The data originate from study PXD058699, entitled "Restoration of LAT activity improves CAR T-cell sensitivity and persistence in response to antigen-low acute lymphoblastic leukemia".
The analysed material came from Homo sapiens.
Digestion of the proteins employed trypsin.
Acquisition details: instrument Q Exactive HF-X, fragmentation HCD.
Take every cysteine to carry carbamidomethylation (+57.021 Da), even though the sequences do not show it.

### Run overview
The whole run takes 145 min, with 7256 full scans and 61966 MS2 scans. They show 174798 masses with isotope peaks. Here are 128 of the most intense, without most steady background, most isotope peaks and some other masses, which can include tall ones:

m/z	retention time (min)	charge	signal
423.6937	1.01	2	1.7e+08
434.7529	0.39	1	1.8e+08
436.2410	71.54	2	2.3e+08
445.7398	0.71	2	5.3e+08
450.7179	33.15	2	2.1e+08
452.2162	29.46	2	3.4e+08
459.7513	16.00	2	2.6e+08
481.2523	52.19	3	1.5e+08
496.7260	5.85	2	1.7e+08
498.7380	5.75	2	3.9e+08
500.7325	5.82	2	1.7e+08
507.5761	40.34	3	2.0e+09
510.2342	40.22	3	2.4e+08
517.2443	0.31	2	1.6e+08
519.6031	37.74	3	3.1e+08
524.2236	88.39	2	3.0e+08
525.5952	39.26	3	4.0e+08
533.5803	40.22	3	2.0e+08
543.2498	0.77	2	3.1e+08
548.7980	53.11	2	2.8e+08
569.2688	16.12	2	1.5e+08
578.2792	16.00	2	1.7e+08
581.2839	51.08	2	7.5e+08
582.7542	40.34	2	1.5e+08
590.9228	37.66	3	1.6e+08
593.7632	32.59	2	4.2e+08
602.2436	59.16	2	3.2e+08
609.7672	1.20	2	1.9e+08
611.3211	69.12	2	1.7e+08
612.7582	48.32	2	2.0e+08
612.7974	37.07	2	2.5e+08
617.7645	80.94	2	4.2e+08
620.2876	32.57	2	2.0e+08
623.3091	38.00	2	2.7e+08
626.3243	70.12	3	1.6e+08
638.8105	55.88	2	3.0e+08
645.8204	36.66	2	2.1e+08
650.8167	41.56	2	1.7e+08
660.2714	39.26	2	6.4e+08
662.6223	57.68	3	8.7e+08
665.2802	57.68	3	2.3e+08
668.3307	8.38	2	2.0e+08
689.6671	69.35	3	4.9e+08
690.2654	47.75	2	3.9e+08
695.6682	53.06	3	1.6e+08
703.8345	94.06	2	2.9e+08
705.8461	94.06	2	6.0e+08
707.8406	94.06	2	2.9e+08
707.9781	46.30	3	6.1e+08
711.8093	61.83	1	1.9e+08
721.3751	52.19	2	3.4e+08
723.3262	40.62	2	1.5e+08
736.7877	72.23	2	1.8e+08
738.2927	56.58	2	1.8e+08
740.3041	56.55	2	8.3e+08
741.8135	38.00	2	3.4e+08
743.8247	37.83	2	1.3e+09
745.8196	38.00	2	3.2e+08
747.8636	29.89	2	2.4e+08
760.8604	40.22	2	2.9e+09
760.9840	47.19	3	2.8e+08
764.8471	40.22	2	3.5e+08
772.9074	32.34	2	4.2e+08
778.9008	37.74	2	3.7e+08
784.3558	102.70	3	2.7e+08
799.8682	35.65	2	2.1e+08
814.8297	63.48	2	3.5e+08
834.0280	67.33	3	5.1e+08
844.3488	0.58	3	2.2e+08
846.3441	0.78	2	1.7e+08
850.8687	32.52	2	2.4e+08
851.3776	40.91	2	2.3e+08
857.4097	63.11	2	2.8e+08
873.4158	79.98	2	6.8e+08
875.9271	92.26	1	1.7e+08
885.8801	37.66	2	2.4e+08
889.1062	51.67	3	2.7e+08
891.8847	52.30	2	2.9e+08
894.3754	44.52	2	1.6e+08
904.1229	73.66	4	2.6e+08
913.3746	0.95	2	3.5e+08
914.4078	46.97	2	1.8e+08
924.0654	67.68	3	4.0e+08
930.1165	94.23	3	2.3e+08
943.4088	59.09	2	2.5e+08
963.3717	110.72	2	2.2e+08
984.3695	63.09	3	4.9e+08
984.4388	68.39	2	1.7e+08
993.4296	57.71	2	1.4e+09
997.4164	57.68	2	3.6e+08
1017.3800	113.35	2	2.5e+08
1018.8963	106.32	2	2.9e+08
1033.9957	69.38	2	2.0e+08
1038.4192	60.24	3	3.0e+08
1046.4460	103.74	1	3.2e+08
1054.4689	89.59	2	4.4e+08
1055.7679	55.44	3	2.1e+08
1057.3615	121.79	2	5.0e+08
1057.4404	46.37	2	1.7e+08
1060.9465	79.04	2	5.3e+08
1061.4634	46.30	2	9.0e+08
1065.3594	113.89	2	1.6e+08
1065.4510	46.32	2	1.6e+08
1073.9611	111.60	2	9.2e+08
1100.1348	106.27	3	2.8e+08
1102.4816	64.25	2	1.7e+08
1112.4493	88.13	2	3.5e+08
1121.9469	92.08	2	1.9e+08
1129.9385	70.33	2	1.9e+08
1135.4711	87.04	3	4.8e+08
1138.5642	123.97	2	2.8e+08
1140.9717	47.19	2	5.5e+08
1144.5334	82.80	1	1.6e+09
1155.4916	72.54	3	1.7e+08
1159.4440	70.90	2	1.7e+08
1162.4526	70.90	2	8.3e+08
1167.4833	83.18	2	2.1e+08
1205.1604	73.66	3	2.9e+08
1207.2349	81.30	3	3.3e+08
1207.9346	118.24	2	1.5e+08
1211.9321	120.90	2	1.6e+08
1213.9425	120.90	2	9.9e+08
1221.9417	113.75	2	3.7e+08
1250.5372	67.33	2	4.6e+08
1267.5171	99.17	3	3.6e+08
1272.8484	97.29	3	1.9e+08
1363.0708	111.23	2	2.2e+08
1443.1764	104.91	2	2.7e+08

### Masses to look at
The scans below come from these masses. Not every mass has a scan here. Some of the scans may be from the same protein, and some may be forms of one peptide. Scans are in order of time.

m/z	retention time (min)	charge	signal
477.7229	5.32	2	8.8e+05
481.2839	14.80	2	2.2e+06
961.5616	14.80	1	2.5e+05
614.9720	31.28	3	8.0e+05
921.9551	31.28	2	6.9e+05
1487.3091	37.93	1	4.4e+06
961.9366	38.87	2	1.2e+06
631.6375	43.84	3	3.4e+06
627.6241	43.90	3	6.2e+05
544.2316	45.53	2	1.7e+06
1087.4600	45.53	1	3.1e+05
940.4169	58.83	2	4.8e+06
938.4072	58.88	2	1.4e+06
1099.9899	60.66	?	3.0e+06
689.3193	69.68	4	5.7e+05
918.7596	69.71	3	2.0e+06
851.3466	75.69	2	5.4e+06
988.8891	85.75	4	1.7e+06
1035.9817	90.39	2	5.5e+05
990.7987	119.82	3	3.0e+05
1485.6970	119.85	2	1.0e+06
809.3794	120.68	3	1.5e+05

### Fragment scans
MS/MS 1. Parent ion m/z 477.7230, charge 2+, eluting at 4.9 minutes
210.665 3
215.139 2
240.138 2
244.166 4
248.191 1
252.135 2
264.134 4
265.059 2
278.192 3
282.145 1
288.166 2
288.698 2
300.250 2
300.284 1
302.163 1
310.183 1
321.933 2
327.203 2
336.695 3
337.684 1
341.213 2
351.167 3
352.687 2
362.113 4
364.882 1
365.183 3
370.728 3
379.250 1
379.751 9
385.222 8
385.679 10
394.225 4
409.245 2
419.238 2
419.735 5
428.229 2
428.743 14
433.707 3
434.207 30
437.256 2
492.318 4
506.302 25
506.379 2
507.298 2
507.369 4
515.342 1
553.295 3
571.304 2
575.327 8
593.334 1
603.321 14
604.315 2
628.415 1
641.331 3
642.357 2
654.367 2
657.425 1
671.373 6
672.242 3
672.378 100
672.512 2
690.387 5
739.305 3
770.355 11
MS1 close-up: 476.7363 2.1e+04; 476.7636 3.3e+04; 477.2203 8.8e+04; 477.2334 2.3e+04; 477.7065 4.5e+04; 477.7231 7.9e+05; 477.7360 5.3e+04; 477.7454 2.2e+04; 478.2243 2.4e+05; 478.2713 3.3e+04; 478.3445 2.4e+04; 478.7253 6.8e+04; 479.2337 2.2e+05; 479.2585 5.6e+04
Matched peaks: no ion series assigned
Candidate: unassigned

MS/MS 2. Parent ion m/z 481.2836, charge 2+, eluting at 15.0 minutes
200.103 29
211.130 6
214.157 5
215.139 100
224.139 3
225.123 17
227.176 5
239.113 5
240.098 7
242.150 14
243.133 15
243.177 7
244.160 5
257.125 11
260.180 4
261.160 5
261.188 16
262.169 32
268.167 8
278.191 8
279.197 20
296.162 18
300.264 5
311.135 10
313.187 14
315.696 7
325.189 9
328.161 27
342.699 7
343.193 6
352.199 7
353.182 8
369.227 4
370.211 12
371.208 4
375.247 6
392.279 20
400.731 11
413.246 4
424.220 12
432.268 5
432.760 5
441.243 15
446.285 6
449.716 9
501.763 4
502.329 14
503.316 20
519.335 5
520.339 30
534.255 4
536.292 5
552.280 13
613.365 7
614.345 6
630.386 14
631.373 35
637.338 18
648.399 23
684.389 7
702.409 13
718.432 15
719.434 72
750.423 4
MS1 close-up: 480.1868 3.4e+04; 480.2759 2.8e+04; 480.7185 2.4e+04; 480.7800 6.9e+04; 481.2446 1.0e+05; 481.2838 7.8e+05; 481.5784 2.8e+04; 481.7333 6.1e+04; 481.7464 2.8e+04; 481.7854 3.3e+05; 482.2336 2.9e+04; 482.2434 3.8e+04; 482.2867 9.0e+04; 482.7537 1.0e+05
Matched peaks: int. AQ (200.103); int. QI-CO (214.157); a2 (215.139); b2-H2O (225.123); int. QI (242.150); b2 (243.133); int. QQ (257.125); y2-H2O (261.188); y2-NH3 (262.169); y2 (279.197); b3-H2O (296.162); int. LAQ (313.187); int. AQQ (328.161); int. QQI (370.211); y3-NH3 (375.247); y3 (392.279); b4-H2O (424.220); int. LAQQ (441.243); y4-H2O (502.329); y4-NH3 (503.316); y4 (520.339); b5-H2O (552.280); y5-NH3 (631.373); y5 (648.399); y6-NH3 (702.409); y6 (719.434)
Candidate: ELAQQIQK(+4) - 99%
Source protein: Eukaryotic initiation factor 4A-I (EIF4A1, P60842) (or a close relative)

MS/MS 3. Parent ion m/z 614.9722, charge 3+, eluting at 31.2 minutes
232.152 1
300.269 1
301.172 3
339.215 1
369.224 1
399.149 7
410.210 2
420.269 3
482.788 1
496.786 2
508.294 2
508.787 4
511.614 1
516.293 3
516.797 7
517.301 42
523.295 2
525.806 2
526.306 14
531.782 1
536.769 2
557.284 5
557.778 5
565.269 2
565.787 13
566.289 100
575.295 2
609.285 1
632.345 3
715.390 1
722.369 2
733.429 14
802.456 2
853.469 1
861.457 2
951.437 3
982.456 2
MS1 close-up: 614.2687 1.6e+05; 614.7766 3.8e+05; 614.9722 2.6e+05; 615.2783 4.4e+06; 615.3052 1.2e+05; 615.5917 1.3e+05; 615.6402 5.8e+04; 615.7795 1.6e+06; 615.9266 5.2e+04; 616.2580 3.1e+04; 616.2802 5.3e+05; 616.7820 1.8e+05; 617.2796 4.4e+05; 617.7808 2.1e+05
Matched peaks: b4 (420.269); y11-H3PO4^2 (557.284); prec-NH3^3 (609.285); b6 (632.345); b7-H2O (715.390); b8 (861.457); y9 (982.456)
Candidate: R(+6)GSLPDTQPSQGPST(ph)PK(+4) - 25%; else R(+6)GSLPDTQPSQGPS(ph)TPK(+4) - 20%; else R(+6)GSLPDTQPS(ph)QGPSTPK(+4) - 10%; else none of these - 45%
Too few site-determining ions to place the modification firmly.
Source protein: Kinesin-like protein KIF18B (KIF18B, Q86Y91), if the peptide is right

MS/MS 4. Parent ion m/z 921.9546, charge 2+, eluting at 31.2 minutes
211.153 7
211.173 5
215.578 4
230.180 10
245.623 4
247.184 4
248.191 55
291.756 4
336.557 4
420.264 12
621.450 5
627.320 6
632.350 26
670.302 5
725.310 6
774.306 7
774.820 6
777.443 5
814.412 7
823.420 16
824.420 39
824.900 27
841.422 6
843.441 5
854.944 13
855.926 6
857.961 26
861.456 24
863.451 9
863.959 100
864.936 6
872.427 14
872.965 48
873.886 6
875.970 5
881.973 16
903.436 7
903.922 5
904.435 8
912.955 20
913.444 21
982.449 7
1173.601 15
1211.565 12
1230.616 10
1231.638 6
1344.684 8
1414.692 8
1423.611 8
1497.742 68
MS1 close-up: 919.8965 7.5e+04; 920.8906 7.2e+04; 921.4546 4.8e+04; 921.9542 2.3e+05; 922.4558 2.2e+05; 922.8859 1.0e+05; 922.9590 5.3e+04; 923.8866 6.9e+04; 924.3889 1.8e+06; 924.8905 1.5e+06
Matched peaks: y2-H2O (230.180); y2 (248.191); b4 (420.264); b6 (632.350); y6 (670.302); b8-H2O (843.441); b8 (861.456); prec-H3PO4^2 (872.965); prec-H2O^2 (912.955); prec-NH3^2 (913.444); y9 (982.449); b11 (1173.601); y11 (1211.565); b12 (1230.616); b14 (1414.692); b15-H3PO4 (1497.742)
Candidate: R(+6)GSLPDTQPSQGPST(ph)PK(+4) - 85%; else none of these - 15%
Source protein: Kinesin-like protein KIF18B (KIF18B, Q86Y91)

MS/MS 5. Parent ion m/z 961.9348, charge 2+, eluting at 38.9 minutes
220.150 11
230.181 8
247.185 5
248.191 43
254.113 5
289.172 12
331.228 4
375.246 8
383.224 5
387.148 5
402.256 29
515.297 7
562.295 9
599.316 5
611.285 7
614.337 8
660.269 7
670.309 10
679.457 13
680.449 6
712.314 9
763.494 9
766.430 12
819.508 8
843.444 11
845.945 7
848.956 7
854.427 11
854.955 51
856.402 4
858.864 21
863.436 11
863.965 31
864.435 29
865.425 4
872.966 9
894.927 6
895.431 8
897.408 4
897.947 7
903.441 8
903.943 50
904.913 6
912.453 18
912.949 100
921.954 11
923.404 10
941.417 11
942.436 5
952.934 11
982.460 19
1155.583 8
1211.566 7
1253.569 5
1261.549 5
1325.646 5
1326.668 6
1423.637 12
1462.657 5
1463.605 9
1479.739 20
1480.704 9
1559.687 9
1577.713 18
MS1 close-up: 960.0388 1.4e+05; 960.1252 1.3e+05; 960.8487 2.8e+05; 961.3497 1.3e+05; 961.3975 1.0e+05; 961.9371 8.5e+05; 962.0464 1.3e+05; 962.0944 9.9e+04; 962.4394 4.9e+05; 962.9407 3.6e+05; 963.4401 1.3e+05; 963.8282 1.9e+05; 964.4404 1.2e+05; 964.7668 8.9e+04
Relative to scan 4, this peptide measures about 79.96 Da heavier. The peaks in common include scan 4's y2, y6, y9 and y11. Moved by the same mass: scan 4's b6 to 712.314, b8 to 941.417, b11 to 1253.569.
Matched peaks: b2 (220.150); y2-H2O (230.181); y2 (248.191); b3-H3PO4 (289.172); y3-H3PO4 (331.228); b3 (387.148); b4-H3PO4 (402.256); b6-H3PO4 (614.337); y6 (670.309); b6 (712.314); b8-H3PO4 (843.444); prec-H3PO4^2 (912.949); b8-H2O (923.404); b8 (941.417); prec-H2O^2 (952.934); y9 (982.460); b11-H3PO4 (1155.583); y11 (1211.566); b11 (1253.569); y13-H3PO4 (1325.646); y13 (1423.637); b15-H3PO4 (1577.713)
Candidate: R(+6)GS(ph)LPDTQPSQGPST(ph)PK(+4) - 85%; else none of these - 15%
Source protein: Kinesin-like protein KIF18B (KIF18B, Q86Y91)

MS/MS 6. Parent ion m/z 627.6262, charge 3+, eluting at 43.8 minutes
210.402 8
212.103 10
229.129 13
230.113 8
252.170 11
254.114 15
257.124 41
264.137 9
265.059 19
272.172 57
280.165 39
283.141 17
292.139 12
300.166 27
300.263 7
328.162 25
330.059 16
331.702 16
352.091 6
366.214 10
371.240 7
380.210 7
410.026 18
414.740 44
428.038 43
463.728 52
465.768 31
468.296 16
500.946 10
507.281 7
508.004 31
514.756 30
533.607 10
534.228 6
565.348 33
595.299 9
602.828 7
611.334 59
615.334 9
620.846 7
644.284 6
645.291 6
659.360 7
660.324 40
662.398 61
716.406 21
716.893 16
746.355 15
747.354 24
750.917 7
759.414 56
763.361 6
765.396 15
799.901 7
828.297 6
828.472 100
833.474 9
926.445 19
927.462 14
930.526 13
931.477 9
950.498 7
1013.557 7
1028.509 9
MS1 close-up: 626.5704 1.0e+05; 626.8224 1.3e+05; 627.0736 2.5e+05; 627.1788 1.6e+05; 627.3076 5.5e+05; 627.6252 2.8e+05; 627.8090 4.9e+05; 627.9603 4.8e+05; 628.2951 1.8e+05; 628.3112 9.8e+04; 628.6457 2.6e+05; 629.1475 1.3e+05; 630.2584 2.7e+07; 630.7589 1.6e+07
Matched peaks: b3-H3PO4 (254.114); y2 (272.172); int. PGH (292.139); b3 (352.091); y9-H3PO4^2 (465.768); y9^2 (514.756); y12-H3PO4^2 (611.334); y12^2 (660.324); y14-H3PO4^2 (716.406); y6 (763.361); y14^2 (765.396); y15-H3PO4^2 (799.901); y8-H3PO4 (833.474); y9-H3PO4 (930.526); y9 (1028.509)
Candidate: SPS(ph)PLPGHPPAPARS(ph)PR - 50%; else S(ph)PSPLPGHPPAPARS(ph)PR - 40%
Too few site-determining ions to place the modification firmly.
Source protein: Microtubule-associated serine/threonine-protein kinase 3 (MAST3, O60307)

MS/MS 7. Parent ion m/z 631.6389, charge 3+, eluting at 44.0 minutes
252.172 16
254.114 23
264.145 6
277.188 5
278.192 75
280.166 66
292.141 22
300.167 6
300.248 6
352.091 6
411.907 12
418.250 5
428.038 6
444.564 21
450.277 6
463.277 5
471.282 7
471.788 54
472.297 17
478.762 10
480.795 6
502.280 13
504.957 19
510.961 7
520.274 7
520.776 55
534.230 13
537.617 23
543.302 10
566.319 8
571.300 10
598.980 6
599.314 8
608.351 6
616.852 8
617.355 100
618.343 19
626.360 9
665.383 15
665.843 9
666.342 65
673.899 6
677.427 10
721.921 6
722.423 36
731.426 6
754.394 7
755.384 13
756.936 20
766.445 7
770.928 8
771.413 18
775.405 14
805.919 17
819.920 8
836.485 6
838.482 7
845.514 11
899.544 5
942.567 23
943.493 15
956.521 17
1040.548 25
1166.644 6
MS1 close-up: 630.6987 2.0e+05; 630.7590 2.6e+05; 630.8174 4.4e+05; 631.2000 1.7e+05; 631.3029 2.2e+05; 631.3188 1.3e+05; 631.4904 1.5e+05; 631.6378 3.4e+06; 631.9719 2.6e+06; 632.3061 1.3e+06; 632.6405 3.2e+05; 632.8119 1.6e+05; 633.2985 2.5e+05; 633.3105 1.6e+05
Matched peaks: b3-H3PO4 (254.114); y2 (278.192); int. PGH (292.141); b3 (352.091); y9-H3PO4^2 (471.788); int. PLPGH (502.280); y9^2 (520.776); prec-H3PO4^3 (598.980); prec-H3PO4^3 isotope (599.314); y12-H3PO4^2 (617.355); y12^2 (666.342); y13-H3PO4^2 (673.899); y6-H3PO4 (677.427); y14-H3PO4^2 (722.423); b8-H3PO4 (755.384); y14^2 (771.413); y6 (775.405); y15-H3PO4^2 (805.919); y8-H3PO4 (845.514); y9-H3PO4 (942.567); y8 (943.493); y9 (1040.548)
Candidate: SPS(ph)PLPGHPPAPAR(+6)S(ph)PR(+6) - 80%; else S(ph)PSPLPGHPPAPAR(+6)S(ph)PR(+6) - 15%
Too few site-determining ions to place the modification firmly.
Source protein: Microtubule-associated serine/threonine-protein kinase 3 (MAST3, O60307)

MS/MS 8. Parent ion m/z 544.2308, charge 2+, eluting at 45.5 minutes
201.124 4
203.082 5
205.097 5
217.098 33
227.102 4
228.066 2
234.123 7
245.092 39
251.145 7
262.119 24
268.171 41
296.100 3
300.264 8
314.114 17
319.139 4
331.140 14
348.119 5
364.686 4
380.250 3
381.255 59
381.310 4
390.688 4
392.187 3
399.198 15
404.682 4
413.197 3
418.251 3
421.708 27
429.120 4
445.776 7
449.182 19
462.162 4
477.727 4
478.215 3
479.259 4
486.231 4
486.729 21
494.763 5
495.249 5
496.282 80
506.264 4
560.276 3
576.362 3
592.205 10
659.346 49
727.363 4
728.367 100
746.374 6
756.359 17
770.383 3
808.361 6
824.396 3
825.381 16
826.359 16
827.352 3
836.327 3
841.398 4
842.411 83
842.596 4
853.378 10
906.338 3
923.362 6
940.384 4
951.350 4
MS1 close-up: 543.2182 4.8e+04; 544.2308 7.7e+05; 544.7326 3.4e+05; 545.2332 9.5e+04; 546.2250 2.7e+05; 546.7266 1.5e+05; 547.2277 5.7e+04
Matched peaks: int. IS (201.124); a2 (234.123); b2-NH3 (245.092); y2-NH3 (251.145); b2 (262.119); y2 (268.171); b3-H3PO4 (331.140); y6-H3PO4^2 (364.686); y3 (381.255); y7-H3PO4^2 (421.708); b3 (429.120); y4-NH3 (479.259); prec-H3PO4^2 (495.249); y4 (496.282); y5 (659.346); y6-H3PO4 (728.367); y7-H3PO4 (842.411); y7-NH3 (923.362); y7 (940.384)
Candidate: FNS(ph)YDISR(+6) - 99%
Source protein: DENN domain-containing protein 5A (DENND5A, Q6IQ26)

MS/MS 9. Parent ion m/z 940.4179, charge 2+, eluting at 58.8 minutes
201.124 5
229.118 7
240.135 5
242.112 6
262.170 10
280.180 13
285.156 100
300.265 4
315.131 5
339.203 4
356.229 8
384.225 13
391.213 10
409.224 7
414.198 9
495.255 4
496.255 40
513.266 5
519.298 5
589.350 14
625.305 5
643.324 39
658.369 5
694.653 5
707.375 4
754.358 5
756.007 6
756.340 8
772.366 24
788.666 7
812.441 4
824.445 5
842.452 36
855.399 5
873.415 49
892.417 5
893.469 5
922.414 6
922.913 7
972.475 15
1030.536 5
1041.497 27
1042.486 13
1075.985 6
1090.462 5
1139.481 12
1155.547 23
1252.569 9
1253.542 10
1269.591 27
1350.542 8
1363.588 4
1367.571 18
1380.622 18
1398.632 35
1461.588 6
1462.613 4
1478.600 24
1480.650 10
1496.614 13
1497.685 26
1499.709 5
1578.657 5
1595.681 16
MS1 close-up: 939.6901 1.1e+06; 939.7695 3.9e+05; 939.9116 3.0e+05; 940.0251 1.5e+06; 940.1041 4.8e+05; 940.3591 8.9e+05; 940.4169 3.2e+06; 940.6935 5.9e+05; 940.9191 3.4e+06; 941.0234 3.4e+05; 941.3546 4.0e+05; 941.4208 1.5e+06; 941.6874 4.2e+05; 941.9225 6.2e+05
Matched peaks: int. VT (201.124); int. VE (229.118); y2-H2O (262.170); y2 (280.180); b3 (285.156); a4 (356.229); b4 (384.225); y3-H2O (391.213); y3 (409.224); b5-H2O (495.255); y4 (496.255); b5 (513.266); y5 (643.324); y6-H2O (754.358); y6 (772.366); y7-H2O (855.399); y7 (873.415); y8 (972.475); y9-H3PO4 (1041.497); b10-H2O (1090.462); y9 (1139.481); y10-H3PO4 (1155.547); y11-H3PO4 (1269.591); y11-NH3 (1350.542); y11 (1367.571); y12-H3PO4 (1398.632); y12-H2O (1478.600); y12 (1496.614); y13-NH3 (1578.657); y13 (1595.681)
Candidate: GQVVENNS(ph)VTEFSEEK(+4) - 99%
Source protein: Serine/threonine-protein kinase RIO2 (RIOK2, Q9BVS4)

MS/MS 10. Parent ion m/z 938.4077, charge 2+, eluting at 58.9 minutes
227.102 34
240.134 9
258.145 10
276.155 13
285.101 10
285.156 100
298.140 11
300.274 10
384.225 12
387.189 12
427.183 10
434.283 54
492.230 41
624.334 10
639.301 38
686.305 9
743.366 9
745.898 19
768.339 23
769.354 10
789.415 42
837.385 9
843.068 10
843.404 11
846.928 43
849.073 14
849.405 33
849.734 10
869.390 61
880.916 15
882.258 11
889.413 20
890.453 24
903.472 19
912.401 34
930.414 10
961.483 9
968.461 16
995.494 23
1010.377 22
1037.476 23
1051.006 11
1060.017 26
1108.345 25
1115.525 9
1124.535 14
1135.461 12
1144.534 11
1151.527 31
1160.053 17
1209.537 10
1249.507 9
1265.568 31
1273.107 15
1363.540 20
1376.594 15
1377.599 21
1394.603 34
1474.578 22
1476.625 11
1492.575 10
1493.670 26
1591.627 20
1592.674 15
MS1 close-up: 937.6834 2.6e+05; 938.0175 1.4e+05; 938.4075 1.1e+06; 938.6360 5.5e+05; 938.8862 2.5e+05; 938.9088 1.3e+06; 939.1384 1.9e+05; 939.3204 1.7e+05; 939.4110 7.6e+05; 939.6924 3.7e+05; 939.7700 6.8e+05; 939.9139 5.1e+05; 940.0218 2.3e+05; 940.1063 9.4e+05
Against scan 9, this peptide measures about 4.02 Da lighter. Recurring here: scan 9's b3 and b4. Shifted by that mass: scan 9's y2 to 276.155, y4 to 492.230, y5 to 639.301, y6 to 768.339, y7 to 869.390.
Matched peaks: y2-H2O (258.145); y2 (276.155); b3 (285.156); b4 (384.225); y3-H2O (387.189); y4 (492.230); y5 (639.301); y6 (768.339); y7 (869.390); prec-H3PO4^2 (889.413); y8 (968.461); y9-H3PO4 (1037.476); y9 (1135.461); y10-H3PO4 (1151.527); y10 (1249.507); y11-H3PO4 (1265.568); y11 (1363.540); y12-H3PO4 (1394.603); y12-H2O (1474.578); y12 (1492.575); y13-H3PO4 (1493.670); y13 (1591.627)
Candidate: GQVVENNS(ph)VTEFSEEK - 99%
Source protein: Serine/threonine-protein kinase RIO2 (RIOK2, Q9BVS4)

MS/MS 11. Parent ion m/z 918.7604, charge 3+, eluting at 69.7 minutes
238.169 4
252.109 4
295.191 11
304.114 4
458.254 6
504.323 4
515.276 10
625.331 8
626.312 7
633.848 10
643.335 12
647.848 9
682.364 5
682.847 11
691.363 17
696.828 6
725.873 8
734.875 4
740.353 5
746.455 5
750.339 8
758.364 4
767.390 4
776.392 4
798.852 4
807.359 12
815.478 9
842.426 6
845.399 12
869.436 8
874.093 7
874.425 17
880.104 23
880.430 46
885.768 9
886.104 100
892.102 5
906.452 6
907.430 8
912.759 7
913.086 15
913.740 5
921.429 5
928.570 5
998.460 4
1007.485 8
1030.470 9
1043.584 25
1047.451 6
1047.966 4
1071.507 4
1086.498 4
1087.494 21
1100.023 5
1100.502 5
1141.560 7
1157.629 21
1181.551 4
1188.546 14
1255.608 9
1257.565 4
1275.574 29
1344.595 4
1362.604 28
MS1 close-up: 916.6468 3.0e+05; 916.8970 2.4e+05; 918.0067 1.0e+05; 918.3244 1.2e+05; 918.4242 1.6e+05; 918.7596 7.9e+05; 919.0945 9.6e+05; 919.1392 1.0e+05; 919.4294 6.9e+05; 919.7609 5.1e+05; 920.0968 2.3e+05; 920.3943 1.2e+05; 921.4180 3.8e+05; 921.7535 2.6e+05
Matched peaks: y2 (238.169); int. NH (252.109); y3 (295.191); y4 (458.254); b4 (504.323); y5 (515.276); y6-H2O (625.331); y6-NH3 (626.312); y6 (643.335); b11-H3PO4^2 (647.848); b12-H3PO4^2 (691.363); b11^2 (696.828); b13-H3PO4^2 (734.875); b12^2 (740.353); b6 (746.455); y15^2 (750.339); y7 (758.364); y16-NH3^2 (798.852); y16^2 (807.359); b7-H3PO4 (815.478); b16-H3PO4^2 (842.426); y8 (845.399); prec-H3PO4^3 (886.104); b17-H3PO4^2 (906.452); prec-H2O^3 (912.759); prec-NH3^3 (913.086); y18^2 (921.429); b8-H3PO4 (928.570); b19-H3PO4^2 (1007.485); y10 (1030.470); b9-H3PO4 (1043.584); b19-H2O^2 (1047.451); b19-NH3^2 (1047.966); b20-H3PO4^2 (1071.507); y11 (1087.494); b21-H3PO4^2 (1100.023); b9 (1141.560); b10-H3PO4 (1157.629); b22-H3PO4^2 (1181.551); y12 (1188.546); b10 (1255.608); y13-H2O (1257.565); y13 (1275.574); y14-H2O (1344.595); y14 (1362.604)
Candidate: DLIR(+6)LES(ph)IDNHSSTGGQSDQGYGSK(+4) - 99%
Source protein: Isoform 2 of DENN domain-containing protein 4C (DENND4C, Q5VZ89-7)

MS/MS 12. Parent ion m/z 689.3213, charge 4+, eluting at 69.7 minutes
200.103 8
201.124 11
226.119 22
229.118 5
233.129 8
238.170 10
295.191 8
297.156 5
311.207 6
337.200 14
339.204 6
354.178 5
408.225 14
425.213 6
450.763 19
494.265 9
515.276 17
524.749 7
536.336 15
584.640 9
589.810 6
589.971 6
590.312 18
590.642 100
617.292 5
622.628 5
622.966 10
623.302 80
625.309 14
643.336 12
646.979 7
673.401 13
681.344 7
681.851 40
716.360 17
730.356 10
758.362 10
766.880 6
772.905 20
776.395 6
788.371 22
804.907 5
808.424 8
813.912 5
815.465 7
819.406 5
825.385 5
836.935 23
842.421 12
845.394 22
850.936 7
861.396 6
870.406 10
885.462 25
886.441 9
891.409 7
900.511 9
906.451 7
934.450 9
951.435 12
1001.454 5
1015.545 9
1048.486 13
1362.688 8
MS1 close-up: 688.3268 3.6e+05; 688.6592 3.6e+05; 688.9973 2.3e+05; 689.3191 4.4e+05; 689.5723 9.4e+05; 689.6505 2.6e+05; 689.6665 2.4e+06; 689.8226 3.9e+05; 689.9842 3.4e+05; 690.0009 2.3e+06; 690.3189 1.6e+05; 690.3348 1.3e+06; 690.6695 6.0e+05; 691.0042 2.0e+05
Matched peaks: a2 (201.124); b2 (229.118); y2 (238.170); y3 (295.191); y5 (515.276); y6 (643.336); y7 (758.362); b15-H3PO4^2 (813.912); b7-H3PO4 (815.465); b14-H2O^2 (825.385); b16-H3PO4^2 (842.421); y8 (845.394); b16^2 (891.409); b17-H3PO4^2 (906.451)
Candidate: DLIR(+6)LES(ph)IDNHSSTGGQSDQGYGSK(+4) - 45%; else DLIR(+6)LESIDNHSS(ph)TGGQSDQGYGSK(+4) - 20%; else DLIR(+6)LESIDNHS(ph)STGGQSDQGYGSK(+4) - 20%; else DLIR(+6)LESIDNHSST(ph)GGQSDQGYGSK(+4) - 5%
Too few site-determining ions to place the modification firmly.
Source protein: Isoform 2 of DENN domain-containing protein 4C (DENND4C, Q5VZ89-7)

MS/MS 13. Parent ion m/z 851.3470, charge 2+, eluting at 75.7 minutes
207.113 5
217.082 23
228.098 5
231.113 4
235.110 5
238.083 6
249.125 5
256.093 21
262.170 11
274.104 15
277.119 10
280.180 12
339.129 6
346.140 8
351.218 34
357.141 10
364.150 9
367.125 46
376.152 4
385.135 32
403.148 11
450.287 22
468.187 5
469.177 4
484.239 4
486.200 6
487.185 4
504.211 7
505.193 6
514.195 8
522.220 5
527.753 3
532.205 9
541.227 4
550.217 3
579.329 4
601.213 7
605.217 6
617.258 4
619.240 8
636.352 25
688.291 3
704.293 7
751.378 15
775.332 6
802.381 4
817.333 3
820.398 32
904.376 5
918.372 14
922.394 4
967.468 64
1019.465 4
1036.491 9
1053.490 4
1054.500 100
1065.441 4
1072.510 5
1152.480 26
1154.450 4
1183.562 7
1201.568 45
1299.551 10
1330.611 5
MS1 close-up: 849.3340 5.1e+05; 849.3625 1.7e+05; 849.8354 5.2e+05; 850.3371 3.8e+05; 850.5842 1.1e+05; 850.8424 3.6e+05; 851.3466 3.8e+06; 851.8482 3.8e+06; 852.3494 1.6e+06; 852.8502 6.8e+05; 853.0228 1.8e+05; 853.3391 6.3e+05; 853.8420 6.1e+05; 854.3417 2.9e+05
Matched peaks: int. FS-CO (207.113); int. SE (217.082); int. FS (235.110); int. EF-CO (249.125); b3-H2O (256.093); y2-H2O (262.170); b3 (274.104); int. EF (277.119); y2 (280.180); int. SEF-H2O (346.140); y3 (351.218); int. SEF (364.150); b4-H2O (385.135); b4 (403.148); y4 (450.287); y9-H3PO4^2 (484.239); a5 (522.220); y10-H3PO4^2 (527.753); b5-H2O (532.205); b5 (550.217); y5 (579.329); b6-H2O (619.240); y6 (636.352); y7 (751.378); y8-H3PO4 (820.398); y8 (918.372); y9-H3PO4 (967.468); y10-H3PO4 (1054.500); y9 (1065.441); y10 (1152.480); y11-H3PO4 (1201.568); y11 (1299.551); y12-H3PO4 (1330.611)
Candidate: EGSEFSFS(ph)DGEVAEK(+4) - 99%
Source protein: Serine/threonine-protein kinase RIO2 (RIOK2, Q9BVS4)

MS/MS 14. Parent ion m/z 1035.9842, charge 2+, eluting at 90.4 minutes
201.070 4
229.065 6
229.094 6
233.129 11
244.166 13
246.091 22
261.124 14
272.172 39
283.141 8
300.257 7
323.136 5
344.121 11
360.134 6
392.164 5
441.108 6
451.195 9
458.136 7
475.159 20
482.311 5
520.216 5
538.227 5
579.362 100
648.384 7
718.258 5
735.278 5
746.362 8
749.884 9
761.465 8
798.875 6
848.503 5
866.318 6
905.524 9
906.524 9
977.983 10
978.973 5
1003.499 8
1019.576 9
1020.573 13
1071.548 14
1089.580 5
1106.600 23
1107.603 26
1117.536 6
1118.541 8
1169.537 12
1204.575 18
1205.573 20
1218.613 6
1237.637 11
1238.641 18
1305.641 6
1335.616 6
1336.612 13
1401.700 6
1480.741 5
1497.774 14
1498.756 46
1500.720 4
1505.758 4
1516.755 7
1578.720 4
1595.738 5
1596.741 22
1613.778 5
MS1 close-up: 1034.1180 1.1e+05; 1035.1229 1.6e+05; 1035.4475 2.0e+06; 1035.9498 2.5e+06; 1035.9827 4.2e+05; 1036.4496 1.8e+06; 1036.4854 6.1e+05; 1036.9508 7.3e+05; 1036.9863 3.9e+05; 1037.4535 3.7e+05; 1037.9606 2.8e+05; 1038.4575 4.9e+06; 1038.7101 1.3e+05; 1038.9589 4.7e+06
Matched peaks: y2 (244.166); b3 (283.141); b4-NH3 (323.136); b5-NH3 (451.195); b6-NH3 (538.227); y9-H3PO4 (1071.548); y9 (1169.537); y10-H3PO4 (1218.613); y11-H3PO4 (1305.641); y13-H3PO4 (1505.758)
Candidate: QGPGQSLSFPENYQT(ph)LPK - 90%
Source protein: Pleckstrin homology domain-containing family A member 7 (PLEKHA7, Q6IQ23)

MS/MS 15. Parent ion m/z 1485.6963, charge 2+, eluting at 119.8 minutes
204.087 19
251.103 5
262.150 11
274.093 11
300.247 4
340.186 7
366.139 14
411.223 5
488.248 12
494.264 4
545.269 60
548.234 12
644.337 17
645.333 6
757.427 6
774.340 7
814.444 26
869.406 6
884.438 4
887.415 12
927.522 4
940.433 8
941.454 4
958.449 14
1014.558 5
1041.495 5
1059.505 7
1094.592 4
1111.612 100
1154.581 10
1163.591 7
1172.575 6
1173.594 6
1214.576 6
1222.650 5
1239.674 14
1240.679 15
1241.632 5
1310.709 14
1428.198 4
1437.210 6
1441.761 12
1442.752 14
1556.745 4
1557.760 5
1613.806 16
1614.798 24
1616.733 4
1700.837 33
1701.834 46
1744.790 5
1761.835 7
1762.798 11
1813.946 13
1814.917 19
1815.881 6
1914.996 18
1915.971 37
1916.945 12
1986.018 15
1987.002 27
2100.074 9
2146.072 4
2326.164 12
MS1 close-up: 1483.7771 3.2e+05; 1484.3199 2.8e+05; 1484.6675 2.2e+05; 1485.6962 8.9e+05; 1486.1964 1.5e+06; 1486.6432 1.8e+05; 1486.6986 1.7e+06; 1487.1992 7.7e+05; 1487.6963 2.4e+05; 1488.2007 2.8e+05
Matched peaks: b2 (251.103); y2 (262.150); int. PEL (340.186); int. PELA (411.223); y4 (488.248); y5 (545.269); b5-H3PO4 (548.234); y6 (644.337); y7 (757.427); b7-H3PO4 (774.340); y8 (814.444); b8-H3PO4 (887.415); y9 (927.522); b9-H3PO4 (958.449); y10 (1014.558); b10-H3PO4 (1059.505); y11-NH3 (1094.592); y11 (1111.612); y23-NH3^2 (1154.581); b11-H3PO4 (1172.575); y12-NH3 (1222.650); y12 (1239.674); y12 isotope (1240.679); y13 (1310.709); y14 (1441.761); y14 isotope (1442.752); y16 (1613.806); y16 isotope (1614.798); y17 (1700.837); y17 isotope (1701.834); b17-H3PO4 (1761.835); y18 (1813.946); y19 (1914.996); y20 (1986.018)
Candidate: SYVS(ph)EPELATLSGDMAQPSLGLVGPESR - 90%; else S(ph)YVSEPELATLSGDMAQPSLGLVGPESR - 10%
Too few site-determining ions to place the modification firmly.
Source protein: Pleckstrin homology domain-containing family A member 7 (PLEKHA7, Q6IQ23)

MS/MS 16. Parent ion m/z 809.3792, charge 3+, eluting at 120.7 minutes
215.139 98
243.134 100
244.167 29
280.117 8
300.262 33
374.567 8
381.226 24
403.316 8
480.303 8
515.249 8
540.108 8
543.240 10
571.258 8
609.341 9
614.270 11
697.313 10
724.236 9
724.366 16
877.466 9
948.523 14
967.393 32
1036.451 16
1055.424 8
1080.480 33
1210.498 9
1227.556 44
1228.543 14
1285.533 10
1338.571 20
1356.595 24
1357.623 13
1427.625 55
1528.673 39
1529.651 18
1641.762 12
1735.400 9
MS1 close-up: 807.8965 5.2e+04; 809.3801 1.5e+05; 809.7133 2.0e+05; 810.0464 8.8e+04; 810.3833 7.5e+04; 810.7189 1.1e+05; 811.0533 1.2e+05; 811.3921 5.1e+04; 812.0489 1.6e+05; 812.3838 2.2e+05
Matched peaks: a2 (215.139); b2 (243.134); y2 (244.167); y3 (381.226); y5 (609.341); y9^2 (614.270); y6 (724.366); y7 (967.393); y8 (1080.480); y9 (1227.556); y10-H2O (1338.571); y10 (1356.595); y11 (1427.625); y12 (1528.673); y13 (1641.762)
Candidate: IEIGDGAELTAEFLY(ph)DEVHPK - 99%
Source protein: Twinfilin-2 (TWF2, Q6IBS0)

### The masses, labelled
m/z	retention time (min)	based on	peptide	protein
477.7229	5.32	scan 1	unassigned	-
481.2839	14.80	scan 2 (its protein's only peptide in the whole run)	ELAQQIQK(+4)	EIF4A1 (or a close relative) (rests on one peptide)
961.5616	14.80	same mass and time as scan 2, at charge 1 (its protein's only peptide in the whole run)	ELAQQIQK(+4)	EIF4A1 (or a close relative) (rests on one peptide)
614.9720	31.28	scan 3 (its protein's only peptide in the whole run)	R(+6)GSLPDTQPSQGPST(ph)PK(+4) (only a guess)	KIF18B, if the peptide is right (rests on one peptide)
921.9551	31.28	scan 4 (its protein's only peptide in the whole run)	R(+6)GSLPDTQPSQGPST(ph)PK(+4)	KIF18B (rests on one peptide)
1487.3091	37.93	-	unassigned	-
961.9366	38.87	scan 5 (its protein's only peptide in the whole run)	R(+6)GS(ph)LPDTQPSQGPST(ph)PK(+4)	KIF18B (rests on one peptide)
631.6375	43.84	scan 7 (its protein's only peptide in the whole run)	SPS(ph)PLPGHPPAPAR(+6)S(ph)PR(+6) (site uncertain)	MAST3 (rests on one peptide)
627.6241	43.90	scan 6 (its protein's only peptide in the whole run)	SPS(ph)PLPGHPPAPARS(ph)PR (site uncertain)	MAST3 (rests on one peptide)
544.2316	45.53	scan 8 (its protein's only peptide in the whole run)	FNS(ph)YDISR(+6)	DENND5A (rests on one peptide)
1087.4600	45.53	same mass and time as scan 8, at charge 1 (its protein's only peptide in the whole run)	FNS(ph)YDISR(+6)	DENND5A (rests on one peptide)
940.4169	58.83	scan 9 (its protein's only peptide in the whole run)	GQVVENNS(ph)VTEFSEEK(+4)	RIOK2 (rests on one peptide)
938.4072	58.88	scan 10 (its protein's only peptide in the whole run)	GQVVENNS(ph)VTEFSEEK	RIOK2 (rests on one peptide)
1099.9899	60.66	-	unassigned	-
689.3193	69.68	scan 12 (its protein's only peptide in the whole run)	DLIR(+6)LES(ph)IDNHSSTGGQSDQGYGSK(+4) (site uncertain)	DENND4C (rests on one peptide)
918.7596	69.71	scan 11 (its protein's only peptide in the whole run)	DLIR(+6)LES(ph)IDNHSSTGGQSDQGYGSK(+4)	DENND4C (rests on one peptide)
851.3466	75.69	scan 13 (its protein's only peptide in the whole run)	EGSEFSFS(ph)DGEVAEK(+4)	RIOK2 (rests on one peptide)
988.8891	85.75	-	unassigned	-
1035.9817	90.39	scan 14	QGPGQSLSFPENYQT(ph)LPK	PLEKHA7
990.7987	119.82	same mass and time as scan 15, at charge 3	SYVS(ph)EPELATLSGDMAQPSLGLVGPESR (site uncertain)	PLEKHA7
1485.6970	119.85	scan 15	SYVS(ph)EPELATLSGDMAQPSLGLVGPESR (site uncertain)	PLEKHA7
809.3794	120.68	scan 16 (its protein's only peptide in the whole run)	IEIGDGAELTAEFLY(ph)DEVHPK	TWF2 (rests on one peptide)

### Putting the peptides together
- Scans 9, 10 and 13: 2 peptides of Serine/threonine-protein kinase RIO2 (RIOK2, Q9BVS4). These scans cover residues 330-344 and 405-420 of its 552 residues.
- Scans 14 and 15: 2 peptides of Pleckstrin homology domain-containing family A member 7 (PLEKHA7, Q6IQ23). These scans cover residues 458-475 and 983-1010 of its 1121 residues.